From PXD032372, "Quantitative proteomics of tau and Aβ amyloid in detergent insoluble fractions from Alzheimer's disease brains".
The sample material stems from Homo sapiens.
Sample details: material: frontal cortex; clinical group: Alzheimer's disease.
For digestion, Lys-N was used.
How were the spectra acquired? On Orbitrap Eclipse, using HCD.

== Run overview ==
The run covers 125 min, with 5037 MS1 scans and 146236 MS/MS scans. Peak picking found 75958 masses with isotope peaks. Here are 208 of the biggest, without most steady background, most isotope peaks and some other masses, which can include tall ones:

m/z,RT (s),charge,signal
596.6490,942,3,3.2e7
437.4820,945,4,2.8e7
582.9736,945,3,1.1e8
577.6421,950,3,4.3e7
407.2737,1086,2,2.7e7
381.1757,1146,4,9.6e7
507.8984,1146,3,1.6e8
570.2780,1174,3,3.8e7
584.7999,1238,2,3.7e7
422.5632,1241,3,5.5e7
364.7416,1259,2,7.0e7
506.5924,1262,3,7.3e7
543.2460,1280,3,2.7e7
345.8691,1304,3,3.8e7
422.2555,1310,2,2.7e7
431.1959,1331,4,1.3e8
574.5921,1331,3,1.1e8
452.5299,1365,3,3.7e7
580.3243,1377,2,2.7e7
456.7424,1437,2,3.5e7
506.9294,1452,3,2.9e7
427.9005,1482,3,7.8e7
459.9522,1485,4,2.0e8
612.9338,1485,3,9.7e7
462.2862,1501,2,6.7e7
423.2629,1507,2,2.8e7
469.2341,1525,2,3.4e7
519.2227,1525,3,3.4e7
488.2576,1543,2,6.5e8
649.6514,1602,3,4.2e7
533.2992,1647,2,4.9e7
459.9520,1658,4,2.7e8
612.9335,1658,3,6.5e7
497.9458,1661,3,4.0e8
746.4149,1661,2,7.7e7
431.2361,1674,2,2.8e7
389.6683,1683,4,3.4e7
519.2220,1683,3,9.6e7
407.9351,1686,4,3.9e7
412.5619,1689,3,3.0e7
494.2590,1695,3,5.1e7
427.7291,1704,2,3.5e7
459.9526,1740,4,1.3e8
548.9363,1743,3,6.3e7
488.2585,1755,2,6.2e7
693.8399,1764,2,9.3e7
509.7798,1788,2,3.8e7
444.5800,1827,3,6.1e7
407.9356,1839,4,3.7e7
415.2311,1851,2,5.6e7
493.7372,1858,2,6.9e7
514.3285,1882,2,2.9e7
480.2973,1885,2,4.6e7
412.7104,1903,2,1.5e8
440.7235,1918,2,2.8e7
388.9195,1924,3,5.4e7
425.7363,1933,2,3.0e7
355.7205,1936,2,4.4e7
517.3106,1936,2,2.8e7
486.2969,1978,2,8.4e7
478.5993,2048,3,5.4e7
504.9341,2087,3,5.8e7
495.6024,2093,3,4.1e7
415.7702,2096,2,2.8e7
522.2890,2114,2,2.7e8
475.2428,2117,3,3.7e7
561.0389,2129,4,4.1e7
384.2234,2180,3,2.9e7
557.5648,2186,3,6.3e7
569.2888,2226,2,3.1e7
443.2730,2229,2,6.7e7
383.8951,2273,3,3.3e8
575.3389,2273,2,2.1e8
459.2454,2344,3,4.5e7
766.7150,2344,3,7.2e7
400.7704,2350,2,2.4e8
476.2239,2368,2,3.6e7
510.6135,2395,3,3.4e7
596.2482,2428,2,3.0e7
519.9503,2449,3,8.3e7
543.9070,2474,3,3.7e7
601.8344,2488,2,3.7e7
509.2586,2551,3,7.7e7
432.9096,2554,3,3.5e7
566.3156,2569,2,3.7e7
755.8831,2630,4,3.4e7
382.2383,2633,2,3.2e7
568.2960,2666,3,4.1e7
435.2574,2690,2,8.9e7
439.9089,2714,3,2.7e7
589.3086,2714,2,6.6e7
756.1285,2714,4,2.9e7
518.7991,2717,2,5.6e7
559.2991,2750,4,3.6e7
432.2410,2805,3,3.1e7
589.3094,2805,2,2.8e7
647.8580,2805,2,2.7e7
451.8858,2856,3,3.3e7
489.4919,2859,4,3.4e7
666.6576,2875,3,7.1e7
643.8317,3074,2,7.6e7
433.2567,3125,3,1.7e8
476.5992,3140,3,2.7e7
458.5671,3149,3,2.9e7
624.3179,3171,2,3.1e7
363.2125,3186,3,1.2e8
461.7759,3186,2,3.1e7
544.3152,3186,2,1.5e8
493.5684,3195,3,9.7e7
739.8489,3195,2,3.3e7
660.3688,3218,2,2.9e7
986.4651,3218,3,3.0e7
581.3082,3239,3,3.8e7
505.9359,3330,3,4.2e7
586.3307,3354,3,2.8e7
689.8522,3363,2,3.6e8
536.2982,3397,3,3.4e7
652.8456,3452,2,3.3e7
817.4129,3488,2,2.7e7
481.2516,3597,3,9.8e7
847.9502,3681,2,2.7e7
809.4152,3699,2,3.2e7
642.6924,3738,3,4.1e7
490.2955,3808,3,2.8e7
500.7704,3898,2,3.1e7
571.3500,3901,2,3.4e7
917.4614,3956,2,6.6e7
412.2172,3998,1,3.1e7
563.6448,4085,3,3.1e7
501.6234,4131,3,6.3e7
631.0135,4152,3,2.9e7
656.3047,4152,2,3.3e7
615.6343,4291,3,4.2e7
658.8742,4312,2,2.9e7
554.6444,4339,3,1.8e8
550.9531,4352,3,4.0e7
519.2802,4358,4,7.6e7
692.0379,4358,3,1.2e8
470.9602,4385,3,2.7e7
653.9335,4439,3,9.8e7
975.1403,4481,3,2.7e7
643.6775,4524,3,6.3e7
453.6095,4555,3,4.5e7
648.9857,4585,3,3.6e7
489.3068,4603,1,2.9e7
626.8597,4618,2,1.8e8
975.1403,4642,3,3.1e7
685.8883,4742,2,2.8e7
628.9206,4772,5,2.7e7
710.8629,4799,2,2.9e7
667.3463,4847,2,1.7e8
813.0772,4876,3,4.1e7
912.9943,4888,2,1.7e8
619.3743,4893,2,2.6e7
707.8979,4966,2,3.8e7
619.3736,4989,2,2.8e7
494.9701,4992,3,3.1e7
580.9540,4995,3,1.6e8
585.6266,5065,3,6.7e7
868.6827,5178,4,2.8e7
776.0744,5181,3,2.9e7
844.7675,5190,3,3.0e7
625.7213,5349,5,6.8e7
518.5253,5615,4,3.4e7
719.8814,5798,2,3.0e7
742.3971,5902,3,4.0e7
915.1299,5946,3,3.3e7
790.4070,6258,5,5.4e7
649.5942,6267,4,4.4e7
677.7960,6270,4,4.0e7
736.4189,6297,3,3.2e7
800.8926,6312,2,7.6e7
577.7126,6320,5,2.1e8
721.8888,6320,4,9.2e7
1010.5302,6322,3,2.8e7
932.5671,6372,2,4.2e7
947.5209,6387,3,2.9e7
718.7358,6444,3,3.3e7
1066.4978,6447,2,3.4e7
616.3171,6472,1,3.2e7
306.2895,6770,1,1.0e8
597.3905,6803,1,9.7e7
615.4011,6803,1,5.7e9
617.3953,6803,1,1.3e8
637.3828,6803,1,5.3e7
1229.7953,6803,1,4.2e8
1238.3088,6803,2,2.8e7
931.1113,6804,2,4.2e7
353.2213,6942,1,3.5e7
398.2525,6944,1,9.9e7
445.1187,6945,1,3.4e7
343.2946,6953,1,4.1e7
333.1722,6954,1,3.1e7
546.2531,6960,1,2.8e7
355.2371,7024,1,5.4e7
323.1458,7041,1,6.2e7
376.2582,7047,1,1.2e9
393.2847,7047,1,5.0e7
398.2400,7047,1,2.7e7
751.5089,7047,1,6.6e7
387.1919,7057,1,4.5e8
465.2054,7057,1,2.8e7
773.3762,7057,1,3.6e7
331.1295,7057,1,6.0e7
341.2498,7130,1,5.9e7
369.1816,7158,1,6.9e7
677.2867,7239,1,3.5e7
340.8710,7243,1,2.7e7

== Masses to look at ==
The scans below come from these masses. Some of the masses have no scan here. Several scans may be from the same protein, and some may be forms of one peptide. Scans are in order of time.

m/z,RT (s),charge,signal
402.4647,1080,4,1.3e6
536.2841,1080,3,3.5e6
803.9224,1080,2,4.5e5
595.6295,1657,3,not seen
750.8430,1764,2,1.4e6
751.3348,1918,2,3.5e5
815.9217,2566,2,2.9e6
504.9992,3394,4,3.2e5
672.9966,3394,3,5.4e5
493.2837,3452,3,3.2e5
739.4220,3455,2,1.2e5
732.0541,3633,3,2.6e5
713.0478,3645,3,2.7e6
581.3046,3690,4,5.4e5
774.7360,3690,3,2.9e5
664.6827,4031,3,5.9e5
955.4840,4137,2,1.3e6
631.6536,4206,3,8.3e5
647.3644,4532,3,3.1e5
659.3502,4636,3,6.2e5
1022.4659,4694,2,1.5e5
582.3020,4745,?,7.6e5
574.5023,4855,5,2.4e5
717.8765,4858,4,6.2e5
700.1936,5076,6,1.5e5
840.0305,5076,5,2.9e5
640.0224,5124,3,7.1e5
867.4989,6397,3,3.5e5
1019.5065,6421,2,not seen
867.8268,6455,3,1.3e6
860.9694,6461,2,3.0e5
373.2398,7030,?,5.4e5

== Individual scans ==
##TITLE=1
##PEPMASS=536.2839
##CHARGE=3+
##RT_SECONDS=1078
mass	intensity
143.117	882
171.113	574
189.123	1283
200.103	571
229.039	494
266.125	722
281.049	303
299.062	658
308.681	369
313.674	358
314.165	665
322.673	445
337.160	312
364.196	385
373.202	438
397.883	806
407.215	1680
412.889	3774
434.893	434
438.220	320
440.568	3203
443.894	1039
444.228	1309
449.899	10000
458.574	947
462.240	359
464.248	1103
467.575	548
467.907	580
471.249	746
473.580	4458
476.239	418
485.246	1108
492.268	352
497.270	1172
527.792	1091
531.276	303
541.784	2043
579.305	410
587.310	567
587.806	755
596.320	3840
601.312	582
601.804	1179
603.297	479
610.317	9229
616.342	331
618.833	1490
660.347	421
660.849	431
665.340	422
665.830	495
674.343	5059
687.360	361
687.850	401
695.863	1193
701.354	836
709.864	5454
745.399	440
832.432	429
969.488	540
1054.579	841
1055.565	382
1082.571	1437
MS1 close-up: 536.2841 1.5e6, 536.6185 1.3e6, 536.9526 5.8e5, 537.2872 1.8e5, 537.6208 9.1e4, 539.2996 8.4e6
Explained peaks:
m/z 171.113: y2-18
m/z 189.123: y2
m/z 313.674: b6-18^2+
m/z 314.165: b6-17^2+
m/z 322.673: b6^2+
m/z 337.160: internal-HQA
m/z 364.196: b7-18^2+
m/z 373.202: b7^2+
m/z 476.239: b9-18^2+
m/z 485.246: b9^2+
m/z 541.784: b10^2+
m/z 601.312: b11-18^2+
m/z 601.804: b11-17^2+
m/z 610.317: b11^2+
m/z 665.340: b12-18^2+
m/z 665.830: b12-17^2+
m/z 674.343: b12^2+
m/z 701.354: b13-17^2+
m/z 709.864: b13^2+
m/z 745.399: b7
m/z 832.432: b8
m/z 969.488: b9
m/z 1054.579: a10
m/z 1082.571: b10
Putative peptide: KRGSNTTSHLHQAVA
ID confidence: confident, 99%
Alternative assignments: -
Source protein: Cytochrome b-c1 complex subunit 2, mitochondrial (UQCRC2, P22695)

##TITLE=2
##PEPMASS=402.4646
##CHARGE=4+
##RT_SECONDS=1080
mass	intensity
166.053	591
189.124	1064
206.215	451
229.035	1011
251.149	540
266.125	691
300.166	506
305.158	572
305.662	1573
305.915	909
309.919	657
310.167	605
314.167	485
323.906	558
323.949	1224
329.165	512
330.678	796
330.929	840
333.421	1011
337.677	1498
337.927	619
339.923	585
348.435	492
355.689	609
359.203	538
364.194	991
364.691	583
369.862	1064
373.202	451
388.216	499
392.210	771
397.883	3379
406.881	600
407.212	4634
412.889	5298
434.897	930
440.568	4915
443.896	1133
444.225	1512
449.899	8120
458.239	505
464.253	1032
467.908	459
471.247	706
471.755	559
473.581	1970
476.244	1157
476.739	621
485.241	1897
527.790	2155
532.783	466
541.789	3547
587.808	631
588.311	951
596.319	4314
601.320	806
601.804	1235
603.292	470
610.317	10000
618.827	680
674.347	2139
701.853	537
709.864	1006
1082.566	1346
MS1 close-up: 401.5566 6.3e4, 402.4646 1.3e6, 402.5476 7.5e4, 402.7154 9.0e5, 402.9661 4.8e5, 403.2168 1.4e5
Same neutral mass as scan 1, in a different charge state and at about the same time. Recurring here: that scan's b7^2+, b9^2+, b10, b10^2+, b11^2+, b12^2+, b13^2+ and y2.
Explained peaks:
m/z 189.124: y2
m/z 251.149: internal-HL
m/z 266.125: internal-HQ
m/z 314.167: b6-17^2+
m/z 364.194: b7-18^2+
m/z 364.691: b7-17^2+
m/z 373.202: b7^2+
m/z 388.216: y4
m/z 407.212: b11^3+
m/z 449.899: b12^3+
m/z 473.581: b13^3+
m/z 476.244: b9-18^2+
m/z 476.739: b9-17^2+
m/z 485.241: b9^2+
m/z 532.783: y10^2+
m/z 541.789: b10^2+
m/z 601.320: b11-18^2+
m/z 601.804: b11-17^2+
m/z 610.317: b11^2+
m/z 674.347: b12^2+
m/z 709.864: b13^2+
m/z 1082.566: b10
Putative peptide: KRGSNTTSHLHQAVA
ID confidence: confident, 99%
Alternative assignments: -
Source protein: Cytochrome b-c1 complex subunit 2, mitochondrial (UQCRC2, P22695)

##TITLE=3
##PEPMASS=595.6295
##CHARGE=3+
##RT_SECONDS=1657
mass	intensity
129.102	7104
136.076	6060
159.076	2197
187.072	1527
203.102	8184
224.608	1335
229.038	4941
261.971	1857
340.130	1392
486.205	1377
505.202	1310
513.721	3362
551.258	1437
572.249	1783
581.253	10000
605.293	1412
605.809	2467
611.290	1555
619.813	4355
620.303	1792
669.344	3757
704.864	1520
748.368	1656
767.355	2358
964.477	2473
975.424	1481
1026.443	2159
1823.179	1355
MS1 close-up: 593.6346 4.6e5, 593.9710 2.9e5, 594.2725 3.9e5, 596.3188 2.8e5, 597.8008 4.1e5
Explained peaks:
m/z 203.102: y2
m/z 611.290: b13-17^2+
m/z 619.813: b13^2+
m/z 620.303: y13-18^2+
m/z 669.344: b14^2+
m/z 704.864: b15^2+
m/z 748.368: b16^2+
Putative peptide: KGEAAAERPGEAAVASSPS
ID confidence: fairly confident, 90%
Alternative assignments: -
Source protein: Myristoylated alanine-rich C-kinase substrate (MARCKS, P29966)

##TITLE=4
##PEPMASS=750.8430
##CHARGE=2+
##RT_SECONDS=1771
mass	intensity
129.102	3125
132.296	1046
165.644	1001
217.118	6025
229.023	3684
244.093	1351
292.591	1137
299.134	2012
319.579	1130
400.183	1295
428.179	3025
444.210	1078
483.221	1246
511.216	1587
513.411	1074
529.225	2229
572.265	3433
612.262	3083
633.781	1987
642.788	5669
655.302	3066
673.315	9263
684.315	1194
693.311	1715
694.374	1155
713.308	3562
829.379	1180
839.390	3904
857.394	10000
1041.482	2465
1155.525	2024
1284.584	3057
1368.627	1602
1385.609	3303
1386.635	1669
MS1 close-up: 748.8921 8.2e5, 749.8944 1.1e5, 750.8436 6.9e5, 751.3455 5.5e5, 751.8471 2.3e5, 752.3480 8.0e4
Explained peaks:
m/z 217.118: y2
m/z 244.093: internal-NE
m/z 299.134: internal-PSN
m/z 428.179: internal-PSNE
m/z 444.210: b4
m/z 483.221: b5-18
m/z 529.225: y5-18
m/z 572.265: b6
m/z 612.262: internal-PSPSNE
m/z 633.781: b13-18^2+
m/z 642.788: b13^2+
m/z 655.302: b7-18
m/z 673.315: b7
m/z 684.315: b14-18^2+
m/z 693.311: b14^2+
m/z 713.308: y7-18
m/z 839.390: b9-18
m/z 857.394: b9
m/z 1041.482: b11
m/z 1155.525: b12
m/z 1284.584: b13
m/z 1385.609: b14
Putative peptide: KAEDGATPSPSNETP
ID confidence: confident, 99%
Alternative assignments: -
Source protein: Myristoylated alanine-rich C-kinase substrate (MARCKS, P29966)

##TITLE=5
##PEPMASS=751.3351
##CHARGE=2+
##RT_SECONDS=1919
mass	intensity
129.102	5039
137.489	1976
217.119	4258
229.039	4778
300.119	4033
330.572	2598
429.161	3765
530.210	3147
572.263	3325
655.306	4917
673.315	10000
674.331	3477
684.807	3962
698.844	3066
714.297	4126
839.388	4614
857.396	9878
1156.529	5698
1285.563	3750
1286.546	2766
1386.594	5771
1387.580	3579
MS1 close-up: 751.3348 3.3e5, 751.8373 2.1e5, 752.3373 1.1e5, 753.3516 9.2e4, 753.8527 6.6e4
Against scan 4, the neutral mass is about 0.98 Da heavier. Recurring here: that scan's b6, b7, b9 and y2. Shifted by that mass: that scan's b12 to 1156.529, b13 to 1285.563, b14 to 1386.594.
Explained peaks:
m/z 217.119: y2
m/z 300.119: internal-PSN[Deamidated]
m/z 429.161: internal-PSN[Deamidated]E
m/z 530.210: y5-18
m/z 572.263: b6
m/z 655.306: b7-18
m/z 673.315: b7
m/z 684.807: b14-18^2+
m/z 714.297: y7-18
m/z 839.388: b9-18
m/z 857.396: b9
m/z 1156.529: b12
m/z 1285.563: b13
m/z 1386.594: b14
Putative peptide: KAEDGATPSPSN[Deamidated]ETP
ID confidence: fairly confident, 90%
Alternative assignments: -
Source protein: Myristoylated alanine-rich C-kinase substrate (MARCKS, P29966)

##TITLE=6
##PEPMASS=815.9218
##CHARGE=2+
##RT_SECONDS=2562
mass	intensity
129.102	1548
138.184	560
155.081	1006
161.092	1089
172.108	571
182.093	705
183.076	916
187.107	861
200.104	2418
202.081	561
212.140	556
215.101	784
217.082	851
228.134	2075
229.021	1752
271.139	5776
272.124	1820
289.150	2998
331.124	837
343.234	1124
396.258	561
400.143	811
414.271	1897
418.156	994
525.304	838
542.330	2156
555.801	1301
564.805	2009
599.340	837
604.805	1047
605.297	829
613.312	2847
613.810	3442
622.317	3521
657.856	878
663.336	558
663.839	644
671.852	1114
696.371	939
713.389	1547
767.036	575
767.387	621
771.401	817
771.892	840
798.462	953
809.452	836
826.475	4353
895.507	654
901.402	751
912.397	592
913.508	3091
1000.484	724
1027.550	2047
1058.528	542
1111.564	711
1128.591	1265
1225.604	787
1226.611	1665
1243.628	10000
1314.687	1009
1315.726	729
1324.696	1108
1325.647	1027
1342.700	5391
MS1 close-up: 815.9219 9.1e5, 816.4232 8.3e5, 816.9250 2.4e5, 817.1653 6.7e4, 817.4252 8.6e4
Explained peaks:
m/z 161.092: y2
m/z 172.108: internal-AQ-28
m/z 187.107: internal-DV-28
m/z 200.104: internal-AQ
m/z 202.081: internal-SN
m/z 212.140: b2-18
m/z 215.101: internal-DV
m/z 217.082: internal-TD
m/z 228.134: internal-NL
m/z 271.139: y3-18
m/z 272.124: y3-17
m/z 289.150: y3
m/z 331.124: internal-NTD
m/z 343.234: b3
m/z 396.258: b4-18
m/z 414.271: b4
m/z 418.156: internal-SNTD
m/z 525.304: b5-17
m/z 542.330: b5
m/z 555.801: b11-18^2+
m/z 564.805: b11^2+
m/z 613.312: b12-18^2+
m/z 613.810: b12-17^2+
m/z 622.317: b12^2+
m/z 663.336: b13-17^2+
m/z 663.839: b13-17^2+ iso1
m/z 671.852: b13^2+
m/z 696.371: b7-17
m/z 713.389: b7
m/z 771.401: b15^2+
m/z 809.452: b8-17
m/z 826.475: b8
m/z 895.507: b9-18
m/z 913.508: b9
m/z 1027.550: b10
m/z 1111.564: b11-17
m/z 1128.591: b11
m/z 1225.604: b12-18
m/z 1226.611: b12-17
m/z 1243.628: b12
m/z 1324.696: b13-18
m/z 1342.700: b13
Putative peptide: KTIAQGNLSNTDVQAA
ID confidence: confident, 99%
Alternative assignments: -
Source protein: Cytochrome b-c1 complex subunit 2, mitochondrial (UQCRC2, P22695)

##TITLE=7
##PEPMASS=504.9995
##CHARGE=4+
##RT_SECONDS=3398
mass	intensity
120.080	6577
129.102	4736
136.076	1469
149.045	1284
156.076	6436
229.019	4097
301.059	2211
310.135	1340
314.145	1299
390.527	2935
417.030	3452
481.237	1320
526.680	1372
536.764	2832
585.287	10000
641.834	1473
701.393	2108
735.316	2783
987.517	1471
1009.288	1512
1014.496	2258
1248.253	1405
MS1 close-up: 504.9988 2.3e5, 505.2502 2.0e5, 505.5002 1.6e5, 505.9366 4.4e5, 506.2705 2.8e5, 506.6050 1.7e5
Explained peaks:
m/z 120.080: imm(F)
m/z 156.076: y1
m/z 314.145: y3
m/z 390.527: y10^3+
m/z 536.764: y9^2+
m/z 585.287: y10^2+
m/z 641.834: y11^2+
m/z 735.316: b7
Putative peptide: KAC[Carbamidomethyl]GNFGIPC[Carbamidomethyl]ELRVTSAH
ID confidence: fairly confident, 90%
Alternative assignments: -
Source protein: Bifunctional phosphoribosylaminoimidazole carboxylase/phosphoribosylaminoimidazole succinocarboxamide synthetase (PAICS, P22234)

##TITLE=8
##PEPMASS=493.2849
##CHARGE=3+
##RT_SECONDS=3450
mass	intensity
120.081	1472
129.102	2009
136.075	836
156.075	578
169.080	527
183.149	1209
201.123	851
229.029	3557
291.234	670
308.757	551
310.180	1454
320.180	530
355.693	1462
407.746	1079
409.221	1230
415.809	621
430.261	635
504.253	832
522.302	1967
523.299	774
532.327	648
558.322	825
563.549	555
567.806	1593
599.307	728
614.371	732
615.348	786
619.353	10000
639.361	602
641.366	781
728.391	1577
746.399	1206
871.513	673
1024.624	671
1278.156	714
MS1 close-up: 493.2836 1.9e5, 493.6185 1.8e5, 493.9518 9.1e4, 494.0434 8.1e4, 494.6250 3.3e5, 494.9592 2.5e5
Explained peaks:
m/z 120.081: imm(F)
m/z 201.123: internal-VT
m/z 310.180: y5^2+
m/z 409.221: y3
m/z 430.261: b4
m/z 522.302: y4
m/z 558.322: b5
m/z 619.353: y5
m/z 641.366: b6-18
m/z 728.391: b7-18
m/z 746.399: b7
Putative peptide: KVTTQTSLPLFRS
ID confidence: confident, 99%
Alternative assignments: -
Source protein: Sorting nexin-1 (SNX1, Q13596)

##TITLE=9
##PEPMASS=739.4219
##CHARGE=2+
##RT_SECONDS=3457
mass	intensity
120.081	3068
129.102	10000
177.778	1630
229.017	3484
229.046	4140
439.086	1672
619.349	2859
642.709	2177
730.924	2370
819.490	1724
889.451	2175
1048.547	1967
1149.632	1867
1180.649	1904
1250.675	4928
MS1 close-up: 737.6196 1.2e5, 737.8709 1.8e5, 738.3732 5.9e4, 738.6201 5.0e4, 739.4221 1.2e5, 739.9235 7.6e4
Explained peaks:
m/z 120.081: imm(F)
m/z 619.349: y5
m/z 1149.632: y10
m/z 1250.675: y11
Putative peptide: KVTTQTSLPLFRS
ID confidence: fairly confident, 90%
Alternative assignments: -
Source protein: Sorting nexin-1 (SNX1, Q13596)

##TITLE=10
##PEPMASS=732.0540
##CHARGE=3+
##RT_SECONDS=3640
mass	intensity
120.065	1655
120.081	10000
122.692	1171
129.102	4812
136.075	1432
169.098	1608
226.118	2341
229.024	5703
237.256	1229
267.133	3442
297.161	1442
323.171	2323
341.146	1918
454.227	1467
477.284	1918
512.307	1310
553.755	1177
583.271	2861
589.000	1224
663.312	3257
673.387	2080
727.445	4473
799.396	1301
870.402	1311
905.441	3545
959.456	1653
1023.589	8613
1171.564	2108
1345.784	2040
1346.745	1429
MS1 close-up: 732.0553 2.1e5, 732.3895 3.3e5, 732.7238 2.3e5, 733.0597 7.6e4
Explained peaks:
m/z 120.065: y1
m/z 120.081: imm(F)
m/z 169.098: internal-AP
m/z 226.118: internal-PQ
m/z 267.133: y2
m/z 323.171: internal-PPQ
m/z 341.146: internal-PQD
m/z 454.227: internal-PQDL
m/z 512.307: b11^2+
m/z 583.271: internal-PQDLE
m/z 663.312: internal-PPQPQD
m/z 673.387: b14^2+
m/z 727.445: b7
m/z 959.456: y8-18
m/z 1023.589: b11
m/z 1171.564: y10
m/z 1345.784: b14
Putative peptide: KVK[Carbamidomethyl]ATAAPAGAPPQPQDLEFT
ID confidence: doubtful, 25%
Alternative assignments: [Carbamidomethyl]-KVKATAAPAGAPPQPQDLEFT (doubtful, 10%); something else (leaning, 65%)
Positional isomers that this scan does not fully resolve.
Source protein: Cytochrome b-c1 complex subunit 2, mitochondrial (UQCRC2, P22695), if the peptide is right

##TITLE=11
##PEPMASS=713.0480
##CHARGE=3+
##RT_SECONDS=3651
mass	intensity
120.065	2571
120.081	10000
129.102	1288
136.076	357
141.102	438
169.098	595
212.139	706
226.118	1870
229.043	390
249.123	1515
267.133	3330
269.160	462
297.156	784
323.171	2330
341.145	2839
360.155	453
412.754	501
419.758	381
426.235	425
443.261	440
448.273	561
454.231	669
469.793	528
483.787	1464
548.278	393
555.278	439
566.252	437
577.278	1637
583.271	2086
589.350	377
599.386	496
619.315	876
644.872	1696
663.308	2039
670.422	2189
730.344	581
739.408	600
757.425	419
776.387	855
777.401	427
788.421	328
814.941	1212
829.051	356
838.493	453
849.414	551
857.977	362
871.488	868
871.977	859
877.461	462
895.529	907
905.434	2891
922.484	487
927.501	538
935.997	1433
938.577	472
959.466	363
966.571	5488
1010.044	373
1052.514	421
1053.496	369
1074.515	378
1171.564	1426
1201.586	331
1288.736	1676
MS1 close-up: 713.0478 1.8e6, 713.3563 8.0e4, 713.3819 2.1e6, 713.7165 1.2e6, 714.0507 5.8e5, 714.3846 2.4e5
Explained peaks:
m/z 120.065: y1
m/z 120.081: imm(F)
m/z 141.102: internal-AP-28
m/z 169.098: internal-AP
m/z 226.118: internal-PQ
m/z 249.123: y2-18
m/z 267.133: y2
m/z 297.156: internal-APAG
m/z 323.171: internal-PPQ
m/z 341.145: internal-PQD
m/z 419.758: b9^2+
m/z 448.273: b10^2+
m/z 454.231: internal-PQDL
m/z 483.787: b11^2+
m/z 548.278: internal-PPQPQ
m/z 566.252: internal-PQPQD
m/z 583.271: internal-PQDLE
m/z 599.386: b6
m/z 644.872: b14^2+
m/z 663.308: internal-PPQPQD
m/z 670.422: b7
m/z 730.344: internal-PQDLEF
m/z 757.425: b16^2+
m/z 814.941: b17^2+
m/z 871.488: b18^2+
m/z 895.529: b10
m/z 927.501: b19-17^2+
m/z 935.997: b19^2+
m/z 938.577: a11
m/z 966.571: b11
m/z 1074.515: y9
m/z 1171.564: y10
m/z 1288.736: b14
Putative peptide: KVKATAAPAGAPPQPQDLEFT
ID confidence: confident, 99%
Alternative assignments: -
Source protein: Cytochrome b-c1 complex subunit 2, mitochondrial (UQCRC2, P22695)

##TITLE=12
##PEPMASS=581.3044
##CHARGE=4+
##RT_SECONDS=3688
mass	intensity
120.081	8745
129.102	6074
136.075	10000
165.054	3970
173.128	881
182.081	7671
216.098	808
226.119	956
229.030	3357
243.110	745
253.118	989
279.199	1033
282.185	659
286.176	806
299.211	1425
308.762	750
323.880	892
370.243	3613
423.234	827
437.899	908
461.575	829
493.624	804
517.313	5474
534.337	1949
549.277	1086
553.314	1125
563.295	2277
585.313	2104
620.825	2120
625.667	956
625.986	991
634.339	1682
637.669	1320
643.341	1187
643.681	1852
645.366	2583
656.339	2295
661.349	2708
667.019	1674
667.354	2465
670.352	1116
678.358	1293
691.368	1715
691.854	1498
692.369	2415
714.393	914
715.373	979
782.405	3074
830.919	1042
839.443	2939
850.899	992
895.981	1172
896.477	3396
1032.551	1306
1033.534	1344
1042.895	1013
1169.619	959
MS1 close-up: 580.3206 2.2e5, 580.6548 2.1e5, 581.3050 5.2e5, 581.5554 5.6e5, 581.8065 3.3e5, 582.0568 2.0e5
Explained peaks:
m/z 120.081: imm(F)
m/z 136.075: imm(Y)
m/z 182.081: y1
m/z 226.119: internal-PQ
m/z 243.110: internal-QN
m/z 253.118: y2
m/z 282.185: b3-17
m/z 299.211: b3
m/z 370.243: b4
m/z 517.313: b5
m/z 549.277: y20^4+
m/z 563.295: internal-PQTHV
m/z 643.341: b17^3+
m/z 643.681: b17^3+ iso1
m/z 645.366: b6
m/z 661.349: b12^2+
m/z 667.019: b18^3+
m/z 667.354: b18^3+ iso1
m/z 714.393: b20^3+
m/z 782.405: b14^2+
m/z 830.919: b15-17^2+
m/z 839.443: b15^2+
m/z 895.981: b16^2+
Putative peptide: KAVAFQNPQTHVIENLHAAAY
ID confidence: confident, 99%
Alternative assignments: -
Source protein: Cytochrome b-c1 complex subunit 2, mitochondrial (UQCRC2, P22695)

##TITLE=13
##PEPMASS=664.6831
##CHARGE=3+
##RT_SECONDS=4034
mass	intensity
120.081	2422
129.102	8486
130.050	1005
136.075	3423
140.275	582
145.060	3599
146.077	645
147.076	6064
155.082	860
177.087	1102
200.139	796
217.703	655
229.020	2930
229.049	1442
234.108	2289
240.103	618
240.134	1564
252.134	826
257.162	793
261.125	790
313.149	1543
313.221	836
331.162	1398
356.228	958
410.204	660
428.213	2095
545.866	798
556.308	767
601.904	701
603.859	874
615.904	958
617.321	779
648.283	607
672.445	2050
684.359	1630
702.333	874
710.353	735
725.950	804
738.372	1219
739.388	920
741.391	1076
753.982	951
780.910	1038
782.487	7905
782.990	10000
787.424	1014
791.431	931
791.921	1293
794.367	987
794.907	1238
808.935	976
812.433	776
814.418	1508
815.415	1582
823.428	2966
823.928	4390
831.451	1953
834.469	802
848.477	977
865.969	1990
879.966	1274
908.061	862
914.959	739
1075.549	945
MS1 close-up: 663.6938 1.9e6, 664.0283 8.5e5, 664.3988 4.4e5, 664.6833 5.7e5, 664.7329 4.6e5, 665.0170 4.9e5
Explained peaks:
m/z 120.081: b2-18^2+
m/z 147.076: y2
m/z 234.108: y3
m/z 240.134: b2-17
m/z 257.162: b2
m/z 356.228: b3
m/z 428.213: internal-QVAE
m/z 556.308: b5
m/z 684.359: b6
m/z 710.353: y14-17^2+
m/z 738.372: b13^2+
m/z 794.907: b14^2+
m/z 823.428: b15^2+
m/z 823.928: b15^2+ iso1
m/z 879.966: b16^2+
m/z 914.959: b17-17^2+
Putative peptide: KQVAEQFLNM[Oxidation]RGGLGLSGA
ID confidence: confident, 99%
Alternative assignments: -
Source protein: Cytochrome b-c1 complex subunit 2, mitochondrial (UQCRC2, P22695)

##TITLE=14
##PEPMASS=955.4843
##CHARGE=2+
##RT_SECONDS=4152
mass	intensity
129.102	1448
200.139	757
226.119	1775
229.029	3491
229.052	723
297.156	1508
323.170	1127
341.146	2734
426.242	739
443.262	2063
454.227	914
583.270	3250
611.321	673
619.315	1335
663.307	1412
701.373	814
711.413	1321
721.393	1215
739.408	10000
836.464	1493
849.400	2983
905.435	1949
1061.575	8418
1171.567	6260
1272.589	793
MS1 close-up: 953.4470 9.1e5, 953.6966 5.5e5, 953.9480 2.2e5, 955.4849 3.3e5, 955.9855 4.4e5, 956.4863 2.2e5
Against scan 11, the neutral mass is about 227.17 Da lighter. The peaks in common include that scan's y10. Moved by the same mass: scan 11's b7 to 443.262 (b5 here), b11 to 739.408 (b9 here), b14 to 1061.575 (b12 here).
Explained peaks:
m/z 200.139: b2
m/z 226.119: internal-PQ
m/z 297.156: internal-APAG
m/z 323.170: internal-PPQ
m/z 341.146: internal-PQD
m/z 443.262: b5
m/z 454.227: internal-PQDL
m/z 583.270: internal-PQDLE
m/z 663.307: internal-PPQPQD
m/z 711.413: a9
m/z 739.408: b9
m/z 836.464: b10
m/z 849.400: y7
m/z 1061.575: b12
m/z 1171.567: y10
Putative peptide: KATAAPAGAPPQPQDLEFT
ID confidence: fairly confident, 90%
Alternative assignments: -
Source protein: Cytochrome b-c1 complex subunit 2, mitochondrial (UQCRC2, P22695)

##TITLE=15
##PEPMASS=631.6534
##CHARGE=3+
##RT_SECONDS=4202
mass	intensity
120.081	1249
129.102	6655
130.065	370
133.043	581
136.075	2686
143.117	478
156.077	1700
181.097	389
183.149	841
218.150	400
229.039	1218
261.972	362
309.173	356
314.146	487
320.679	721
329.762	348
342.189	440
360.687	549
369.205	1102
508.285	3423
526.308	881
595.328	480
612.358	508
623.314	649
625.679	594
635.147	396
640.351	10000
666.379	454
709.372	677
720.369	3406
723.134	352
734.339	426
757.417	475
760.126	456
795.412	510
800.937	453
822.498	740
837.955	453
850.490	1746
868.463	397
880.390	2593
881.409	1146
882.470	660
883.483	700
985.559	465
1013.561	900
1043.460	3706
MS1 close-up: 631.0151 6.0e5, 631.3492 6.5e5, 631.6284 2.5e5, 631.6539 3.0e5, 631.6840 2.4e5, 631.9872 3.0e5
Explained peaks:
m/z 133.043: imm(C(cam))
m/z 136.075: imm(Y)
m/z 320.679: b6^2+
m/z 342.189: b3
m/z 360.687: y6^2+
m/z 369.205: b7^2+
m/z 508.285: y4
m/z 526.308: b5
m/z 612.358: a6
m/z 623.314: y5
m/z 640.351: b6
m/z 720.369: y6
m/z 822.498: a8
m/z 850.490: b8
m/z 880.390: y7
m/z 985.559: a9
m/z 1013.561: b9
m/z 1043.460: y8
Putative peptide: RNALANPLYC[Carbamidomethyl]PDYRIG
ID confidence: confident, 99%
Alternative assignments: -
Source protein: Cytochrome b-c1 complex subunit 2, mitochondrial (UQCRC2, P22695)

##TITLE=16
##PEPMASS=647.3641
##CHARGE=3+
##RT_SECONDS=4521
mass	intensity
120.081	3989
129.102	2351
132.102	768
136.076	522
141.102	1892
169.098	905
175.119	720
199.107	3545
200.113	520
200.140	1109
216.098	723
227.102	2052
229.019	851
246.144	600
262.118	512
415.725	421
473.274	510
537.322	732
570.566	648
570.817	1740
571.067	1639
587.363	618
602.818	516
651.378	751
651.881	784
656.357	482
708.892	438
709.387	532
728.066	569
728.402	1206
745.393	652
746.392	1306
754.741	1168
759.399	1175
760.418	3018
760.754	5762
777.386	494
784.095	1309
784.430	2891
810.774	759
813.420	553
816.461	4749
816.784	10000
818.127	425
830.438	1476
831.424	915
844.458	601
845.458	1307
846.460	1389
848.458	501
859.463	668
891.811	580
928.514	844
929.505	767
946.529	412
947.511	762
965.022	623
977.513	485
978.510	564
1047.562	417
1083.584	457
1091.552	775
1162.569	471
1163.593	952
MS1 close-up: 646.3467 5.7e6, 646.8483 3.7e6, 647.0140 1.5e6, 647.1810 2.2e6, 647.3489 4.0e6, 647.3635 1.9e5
Explained peaks:
m/z 132.102: y1
m/z 784.430: b15^2+
m/z 848.458: b17^2+
Putative peptide: KEELPRAVGTQTLSGAGLL
ID confidence: tentative, 60%
Alternative assignments: something else (tentative, 40%)
Source protein: Sorting nexin-1 (SNX1, Q13596), if the peptide is right

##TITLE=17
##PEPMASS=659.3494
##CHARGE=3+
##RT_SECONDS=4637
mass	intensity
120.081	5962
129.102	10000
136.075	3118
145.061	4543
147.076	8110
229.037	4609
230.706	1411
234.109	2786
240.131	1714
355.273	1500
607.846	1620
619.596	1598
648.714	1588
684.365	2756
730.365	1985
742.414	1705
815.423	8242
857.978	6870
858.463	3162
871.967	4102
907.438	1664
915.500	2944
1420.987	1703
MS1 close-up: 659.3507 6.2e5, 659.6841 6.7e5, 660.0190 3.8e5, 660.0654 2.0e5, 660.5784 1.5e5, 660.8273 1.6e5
Relative to scan 13, this peptide measures about 16.00 Da lighter. Shared peaks include that scan's b6, y2 and y3. Moved by the same mass, divided by the ion's charge: scan 13's b13^2+ to 730.365, b15^2+ to 815.423, b16^2+ to 871.967.
Explained peaks:
m/z 120.081: b2-18^2+
m/z 145.061: internal-SG
m/z 147.076: y2
m/z 234.109: y3
m/z 240.131: b2-17
m/z 684.365: b6
m/z 730.365: b13^2+
m/z 815.423: b15^2+
m/z 871.967: b16^2+
m/z 915.500: b17^2+
Putative peptide: KQVAEQFLNMRGGLGLSGA
ID confidence: fairly confident, 90%
Alternative assignments: -
Source protein: Cytochrome b-c1 complex subunit 2, mitochondrial (UQCRC2, P22695)

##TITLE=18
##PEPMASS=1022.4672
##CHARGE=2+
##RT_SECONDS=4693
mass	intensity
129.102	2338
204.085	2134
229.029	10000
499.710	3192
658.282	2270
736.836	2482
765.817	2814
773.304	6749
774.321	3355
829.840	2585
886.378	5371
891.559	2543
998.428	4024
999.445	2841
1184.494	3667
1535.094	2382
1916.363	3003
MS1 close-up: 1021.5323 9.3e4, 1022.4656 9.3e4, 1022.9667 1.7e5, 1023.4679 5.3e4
Explained peaks:
m/z 499.710: b9^2+
m/z 658.282: b6
m/z 773.304: b7
m/z 998.428: b9
m/z 1184.494: b10
Putative peptide: KDDANNDPQWSEEQLIAA
ID confidence: tentative, 60%
Alternative assignments: something else (tentative, 40%)
Source protein: Bifunctional phosphoribosylaminoimidazole carboxylase/phosphoribosylaminoimidazole succinocarboxamide synthetase (PAICS, P22234), if the peptide is right

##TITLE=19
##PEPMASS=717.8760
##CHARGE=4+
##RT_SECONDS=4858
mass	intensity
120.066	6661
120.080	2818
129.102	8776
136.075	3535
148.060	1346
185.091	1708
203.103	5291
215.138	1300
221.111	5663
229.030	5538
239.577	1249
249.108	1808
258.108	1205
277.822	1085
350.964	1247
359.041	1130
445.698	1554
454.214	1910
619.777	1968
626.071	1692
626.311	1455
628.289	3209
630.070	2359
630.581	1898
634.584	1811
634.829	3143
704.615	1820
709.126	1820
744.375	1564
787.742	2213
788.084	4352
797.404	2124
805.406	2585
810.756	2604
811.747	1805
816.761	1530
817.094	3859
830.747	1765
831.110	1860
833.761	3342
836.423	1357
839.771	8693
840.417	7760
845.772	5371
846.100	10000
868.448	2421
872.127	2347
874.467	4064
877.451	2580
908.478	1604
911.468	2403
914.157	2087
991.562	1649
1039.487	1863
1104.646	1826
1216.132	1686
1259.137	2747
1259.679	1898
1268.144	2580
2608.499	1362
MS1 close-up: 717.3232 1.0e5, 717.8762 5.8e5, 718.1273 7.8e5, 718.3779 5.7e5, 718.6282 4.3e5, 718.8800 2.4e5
Explained peaks:
m/z 120.066: y1
m/z 120.080: b3-18^2+
m/z 136.075: imm(Y)
m/z 203.103: y2-18
m/z 221.111: y2
m/z 445.698: b8-17^2+
m/z 454.214: b8^2+
m/z 619.777: b11-17^2+
m/z 628.289: b11^2+
m/z 787.742: b21^3+
m/z 816.761: b22^3+
m/z 817.094: b22^3+ iso1
m/z 845.772: b23^3+
m/z 846.100: b23^3+ iso1
m/z 991.562: y9
m/z 1104.646: y10
m/z 1216.132: b22-17^2+
m/z 1259.137: b23-18^2+
m/z 1268.144: b23^2+
Putative peptide: KAGSRYEDFSNLGTTHLLRLTSSLTT
ID confidence: fairly confident, 90%
Alternative assignments: -
Source protein: Cytochrome b-c1 complex subunit 2, mitochondrial (UQCRC2, P22695)

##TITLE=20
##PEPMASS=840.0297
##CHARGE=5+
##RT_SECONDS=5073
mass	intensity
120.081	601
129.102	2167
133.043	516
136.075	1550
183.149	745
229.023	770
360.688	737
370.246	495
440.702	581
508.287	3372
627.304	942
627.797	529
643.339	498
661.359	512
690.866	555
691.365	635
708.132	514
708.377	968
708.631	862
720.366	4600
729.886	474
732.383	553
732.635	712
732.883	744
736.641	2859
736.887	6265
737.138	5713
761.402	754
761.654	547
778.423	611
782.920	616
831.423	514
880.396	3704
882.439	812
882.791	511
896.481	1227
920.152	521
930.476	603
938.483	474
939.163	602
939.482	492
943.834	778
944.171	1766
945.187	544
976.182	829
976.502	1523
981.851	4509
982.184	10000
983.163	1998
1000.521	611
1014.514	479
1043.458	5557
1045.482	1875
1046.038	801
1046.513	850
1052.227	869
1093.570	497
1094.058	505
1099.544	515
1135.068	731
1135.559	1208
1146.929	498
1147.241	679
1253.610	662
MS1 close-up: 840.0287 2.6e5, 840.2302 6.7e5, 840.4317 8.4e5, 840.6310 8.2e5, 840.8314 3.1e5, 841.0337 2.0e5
Compared with scan 12, this peptide measures about 1873.92 Da heavier. The peaks in common include scan 12's b4, b12^2+ and b17^3+.
Explained peaks:
m/z 120.081: imm(F)
m/z 133.043: imm(C(cam))
m/z 136.075: imm(Y)
m/z 360.688: y6^2+
m/z 370.246: b4
m/z 440.702: y7^2+
m/z 508.287: y4
m/z 627.304: y10^2+
m/z 643.339: b17^3+
m/z 661.359: b12^2+
m/z 720.366: y6
m/z 880.396: y7
m/z 920.152: b25^3+
m/z 943.834: b26^3+
m/z 944.171: b26^3+ iso1
m/z 981.851: b27^3+
m/z 982.184: b27^3+ iso1
m/z 1043.458: y8
m/z 1099.544: y19^2+
m/z 1135.068: y20^2+
m/z 1253.610: y10
Putative peptide: KAVAFQNPQTHVIENLHAAAYRNALANPLYC[Carbamidomethyl]PDYRIG
ID confidence: fairly confident, 90%
Alternative assignments: -
Source protein: Cytochrome b-c1 complex subunit 2, mitochondrial (UQCRC2, P22695)

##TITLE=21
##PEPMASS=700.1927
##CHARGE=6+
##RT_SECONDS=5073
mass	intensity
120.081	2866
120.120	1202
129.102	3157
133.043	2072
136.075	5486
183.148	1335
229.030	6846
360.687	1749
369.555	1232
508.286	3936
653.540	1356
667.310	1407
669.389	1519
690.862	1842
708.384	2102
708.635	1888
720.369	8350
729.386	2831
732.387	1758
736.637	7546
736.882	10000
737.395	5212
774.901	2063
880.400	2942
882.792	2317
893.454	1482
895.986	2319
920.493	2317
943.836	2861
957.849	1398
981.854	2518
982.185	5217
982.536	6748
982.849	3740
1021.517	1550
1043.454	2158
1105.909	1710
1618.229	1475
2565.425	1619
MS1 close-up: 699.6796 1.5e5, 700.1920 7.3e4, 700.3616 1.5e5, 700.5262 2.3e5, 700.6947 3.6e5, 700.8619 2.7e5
Same neutral mass as scan 20, in a different charge state and at about the same time. Recurring here: that scan's b26^3+, b27^3+, y4, y6, y6^2+, y7 and y8.
Explained peaks:
m/z 120.081: imm(F)
m/z 133.043: imm(C(cam))
m/z 136.075: imm(Y)
m/z 360.687: y6^2+
m/z 508.286: y4
m/z 720.369: y6
m/z 880.400: y7
m/z 895.986: b16^2+
m/z 943.836: b26^3+
m/z 981.854: b27^3+
m/z 982.185: b27^3+ iso1
m/z 1043.454: y8
Putative peptide: KAVAFQNPQTHVIENLHAAAYRNALANPLYC[Carbamidomethyl]PDYRIG
ID confidence: tentative, 60%
Alternative assignments: something else (tentative, 40%)
Source protein: Cytochrome b-c1 complex subunit 2, mitochondrial (UQCRC2, P22695), if the peptide is right

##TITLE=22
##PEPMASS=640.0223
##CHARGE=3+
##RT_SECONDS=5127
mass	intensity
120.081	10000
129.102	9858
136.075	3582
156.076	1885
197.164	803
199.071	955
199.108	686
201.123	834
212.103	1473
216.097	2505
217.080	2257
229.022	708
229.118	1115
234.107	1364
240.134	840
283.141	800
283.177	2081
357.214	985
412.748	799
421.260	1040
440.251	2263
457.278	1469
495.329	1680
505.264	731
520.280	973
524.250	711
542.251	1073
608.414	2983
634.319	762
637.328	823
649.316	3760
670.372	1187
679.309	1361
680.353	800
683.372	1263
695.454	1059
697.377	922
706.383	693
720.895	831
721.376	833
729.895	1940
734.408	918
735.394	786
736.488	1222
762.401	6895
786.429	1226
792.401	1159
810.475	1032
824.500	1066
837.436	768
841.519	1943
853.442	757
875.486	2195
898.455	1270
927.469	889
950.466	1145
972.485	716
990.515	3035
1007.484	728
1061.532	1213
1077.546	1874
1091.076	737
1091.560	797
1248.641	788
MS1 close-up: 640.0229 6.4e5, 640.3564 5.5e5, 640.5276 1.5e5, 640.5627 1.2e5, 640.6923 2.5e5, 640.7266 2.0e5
Explained peaks:
m/z 136.075: imm(Y)
m/z 216.097: y2-18
m/z 217.080: y2-17
m/z 234.107: y2
m/z 240.134: b2-18
m/z 283.177: internal-PGK
m/z 357.214: b3
m/z 412.748: y8-17^2+
m/z 421.260: y8^2+
m/z 495.329: internal-PGKVL
m/z 505.264: internal-VYEL
m/z 520.280: b4
m/z 608.414: internal-PGKVLL
m/z 649.316: b5
m/z 680.353: b12^2+
m/z 720.895: b13-18^2+
m/z 721.376: b13-17^2+
m/z 729.895: b13^2+
m/z 734.408: a6
m/z 762.401: b6
m/z 786.429: b14^2+
m/z 824.500: y8-17
m/z 841.519: y8
m/z 875.486: b7
m/z 972.485: b8-18
m/z 990.515: b8
m/z 1077.546: b9
Putative peptide: KEVYELLDSPGKVLLQS
ID confidence: confident, 99%
Alternative assignments: -
Source protein: Bifunctional phosphoribosylaminoimidazole carboxylase/phosphoribosylaminoimidazole succinocarboxamide synthetase (PAICS, P22234)

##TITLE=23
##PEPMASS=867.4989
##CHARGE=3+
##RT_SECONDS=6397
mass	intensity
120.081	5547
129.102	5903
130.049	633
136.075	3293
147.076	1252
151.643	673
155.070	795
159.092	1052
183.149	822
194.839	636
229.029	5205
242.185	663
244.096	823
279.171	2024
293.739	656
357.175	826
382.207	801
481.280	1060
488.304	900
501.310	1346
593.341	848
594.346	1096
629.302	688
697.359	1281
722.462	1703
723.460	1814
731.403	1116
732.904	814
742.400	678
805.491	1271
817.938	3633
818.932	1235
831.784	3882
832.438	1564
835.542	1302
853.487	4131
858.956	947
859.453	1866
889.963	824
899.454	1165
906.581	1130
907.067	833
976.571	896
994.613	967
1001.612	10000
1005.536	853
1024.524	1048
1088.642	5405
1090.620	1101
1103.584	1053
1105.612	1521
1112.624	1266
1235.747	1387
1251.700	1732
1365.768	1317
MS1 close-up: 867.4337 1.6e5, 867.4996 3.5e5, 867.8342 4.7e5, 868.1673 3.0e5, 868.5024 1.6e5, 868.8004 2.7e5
Explained peaks:
m/z 120.081: imm(F)
m/z 136.075: imm(Y)
m/z 242.185: b2
m/z 279.171: y2
m/z 357.175: internal-LEN
m/z 382.207: internal-LPNG
m/z 481.280: internal-PNGLV
m/z 488.304: b10-18^2+
m/z 501.310: y9^2+
m/z 722.462: b7
m/z 805.491: y7
m/z 835.542: b8
m/z 906.581: b9
m/z 976.571: b10-17
m/z 1001.612: y9
m/z 1088.642: y10
m/z 1235.747: b12
m/z 1251.700: y11
m/z 1365.768: y12
Putative peptide: KLPNGLVIASLENYSPVSRIGLFI
ID confidence: fairly confident, 90%
Alternative assignments: -
Source protein: Cytochrome b-c1 complex subunit 2, mitochondrial (UQCRC2, P22695)

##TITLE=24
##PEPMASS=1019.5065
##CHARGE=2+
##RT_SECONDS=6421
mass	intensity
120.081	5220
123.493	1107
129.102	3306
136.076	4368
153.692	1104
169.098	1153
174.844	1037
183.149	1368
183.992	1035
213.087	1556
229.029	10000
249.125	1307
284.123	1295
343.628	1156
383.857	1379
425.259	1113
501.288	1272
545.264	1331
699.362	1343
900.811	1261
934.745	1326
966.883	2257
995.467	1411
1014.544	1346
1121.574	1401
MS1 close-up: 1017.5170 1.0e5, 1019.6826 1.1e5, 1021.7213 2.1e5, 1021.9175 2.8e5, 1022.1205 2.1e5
Explained peaks: no ion series assigned
Putative peptide: no peptide assigned

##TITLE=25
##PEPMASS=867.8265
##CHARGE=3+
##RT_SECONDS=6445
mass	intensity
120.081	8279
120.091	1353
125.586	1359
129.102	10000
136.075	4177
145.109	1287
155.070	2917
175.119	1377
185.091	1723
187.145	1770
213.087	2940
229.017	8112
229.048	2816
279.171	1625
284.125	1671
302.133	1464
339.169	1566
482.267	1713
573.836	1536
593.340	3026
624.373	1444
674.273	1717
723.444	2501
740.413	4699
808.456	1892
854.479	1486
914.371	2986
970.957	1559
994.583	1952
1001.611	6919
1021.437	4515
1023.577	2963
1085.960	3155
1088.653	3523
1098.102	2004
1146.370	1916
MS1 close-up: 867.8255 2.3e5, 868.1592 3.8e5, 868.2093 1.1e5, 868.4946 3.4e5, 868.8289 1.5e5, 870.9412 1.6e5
Relative to scan 23, the neutral mass is about 0.98 Da heavier. Recurring here: that scan's y2, y9 and y10. Shifted by that mass: scan 23's b7 to 723.444.
Explained peaks:
m/z 120.081: imm(F)
m/z 136.075: imm(Y)
m/z 279.171: y2
m/z 624.373: b6
m/z 723.444: b7
m/z 994.583: b10
m/z 1001.611: y9
m/z 1088.653: y10
Putative peptide: KLPN[Deamidated]GLVIASLENYSPVSRIGLFI
ID confidence: leaning, 80%
Alternative assignments: something else (doubtful, 20%)
Source protein: Cytochrome b-c1 complex subunit 2, mitochondrial (UQCRC2, P22695), if the peptide is right

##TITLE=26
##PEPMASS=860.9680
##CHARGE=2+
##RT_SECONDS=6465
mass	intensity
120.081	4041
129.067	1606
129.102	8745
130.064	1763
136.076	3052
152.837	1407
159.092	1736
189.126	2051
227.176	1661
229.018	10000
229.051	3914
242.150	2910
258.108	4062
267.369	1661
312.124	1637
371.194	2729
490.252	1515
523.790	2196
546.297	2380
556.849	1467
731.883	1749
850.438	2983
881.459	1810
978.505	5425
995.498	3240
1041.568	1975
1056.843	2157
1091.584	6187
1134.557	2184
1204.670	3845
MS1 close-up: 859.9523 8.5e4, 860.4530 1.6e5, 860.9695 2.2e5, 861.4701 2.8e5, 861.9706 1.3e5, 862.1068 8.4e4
Explained peaks:
m/z 120.081: imm(F)
m/z 189.126: y2
m/z 242.150: y3-18
m/z 258.108: internal-EAG
m/z 371.194: y4-18
m/z 546.297: b9^2+
m/z 850.438: b7
m/z 978.505: b8
m/z 1091.584: b9
m/z 1204.670: b10
Putative peptide: KITSC[Carbamidomethyl]IFQLLQEAGI
ID confidence: fairly confident, 90%
Alternative assignments: -
Source protein: Bifunctional phosphoribosylaminoimidazole carboxylase/phosphoribosylaminoimidazole succinocarboxamide synthetase (PAICS, P22234)

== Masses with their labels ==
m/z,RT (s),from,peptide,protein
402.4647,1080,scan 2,KRGSNTTSHLHQAVA,UQCRC2
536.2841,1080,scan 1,KRGSNTTSHLHQAVA,UQCRC2
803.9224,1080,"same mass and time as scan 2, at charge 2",KRGSNTTSHLHQAVA,UQCRC2
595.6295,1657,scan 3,KGEAAAERPGEAAVASSPS,MARCKS
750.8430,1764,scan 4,KAEDGATPSPSNETP,MARCKS
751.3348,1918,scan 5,KAEDGATPSPSN[Deamidated]ETP,MARCKS
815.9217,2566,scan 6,KTIAQGNLSNTDVQAA,UQCRC2
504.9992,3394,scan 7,KAC[Carbamidomethyl]GNFGIPC[Carbamidomethyl]ELRVTSAH,PAICS
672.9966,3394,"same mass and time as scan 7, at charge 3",KAC[Carbamidomethyl]GNFGIPC[Carbamidomethyl]ELRVTSAH,PAICS
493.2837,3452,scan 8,KVTTQTSLPLFRS,SNX1
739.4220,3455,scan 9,KVTTQTSLPLFRS,SNX1
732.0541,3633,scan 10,KVK[Carbamidomethyl]ATAAPAGAPPQPQDLEFT (only a guess),"UQCRC2, if the peptide is right"
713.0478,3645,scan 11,KVKATAAPAGAPPQPQDLEFT,UQCRC2
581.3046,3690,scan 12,KAVAFQNPQTHVIENLHAAAY,UQCRC2
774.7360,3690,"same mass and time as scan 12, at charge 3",KAVAFQNPQTHVIENLHAAAY,UQCRC2
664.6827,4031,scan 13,KQVAEQFLNM[Oxidation]RGGLGLSGA,UQCRC2
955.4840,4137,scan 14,KATAAPAGAPPQPQDLEFT,UQCRC2
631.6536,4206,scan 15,RNALANPLYC[Carbamidomethyl]PDYRIG,UQCRC2
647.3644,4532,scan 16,KEELPRAVGTQTLSGAGLL (uncertain),"SNX1, if the peptide is right"
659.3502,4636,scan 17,KQVAEQFLNMRGGLGLSGA,UQCRC2
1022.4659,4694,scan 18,KDDANNDPQWSEEQLIAA (uncertain),"PAICS, if the peptide is right"
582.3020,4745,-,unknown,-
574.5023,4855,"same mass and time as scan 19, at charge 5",KAGSRYEDFSNLGTTHLLRLTSSLTT,UQCRC2
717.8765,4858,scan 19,KAGSRYEDFSNLGTTHLLRLTSSLTT,UQCRC2
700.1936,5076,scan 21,KAVAFQNPQTHVIENLHAAAYRNALANPLYC[Carbamidomethyl]PDYRIG (uncertain),"UQCRC2, if the peptide is right"
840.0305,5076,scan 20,KAVAFQNPQTHVIENLHAAAYRNALANPLYC[Carbamidomethyl]PDYRIG,UQCRC2
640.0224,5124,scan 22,KEVYELLDSPGKVLLQS,PAICS
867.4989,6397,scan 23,KLPNGLVIASLENYSPVSRIGLFI,UQCRC2
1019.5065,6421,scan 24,unknown,-
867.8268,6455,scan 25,KLPN[Deamidated]GLVIASLENYSPVSRIGLFI (uncertain),"UQCRC2, if the peptide is right"
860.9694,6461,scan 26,KITSC[Carbamidomethyl]IFQLLQEAGI,PAICS
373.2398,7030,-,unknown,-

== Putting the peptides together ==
- Scans 1, 2, 6, 11, 12, 13, 14, 15, 17, 19, 20 and 23: 10 peptides of Cytochrome b-c1 complex subunit 2, mitochondrial (UQCRC2, P22695). These scans cover residues 21-91, 162-198, 231-249, 300-314 and 359-374 of its 453 residues. Scans 10, 21 and 25 may belong here too.
- Scans 3, 4 and 5: 2 peptides of Myristoylated alanine-rich C-kinase substrate (MARCKS, P29966). These scans cover residues 11-29 and 137-151 of its 332 residues.
- Scans 7, 22 and 26: 3 peptides of Bifunctional phosphoribosylaminoimidazole carboxylase/phosphoribosylaminoimidazole succinocarboxamide synthetase (PAICS, P22234). These scans cover residues 19-35, 59-73 and 286-303 of its 425 residues. Scan 18 may belong here too.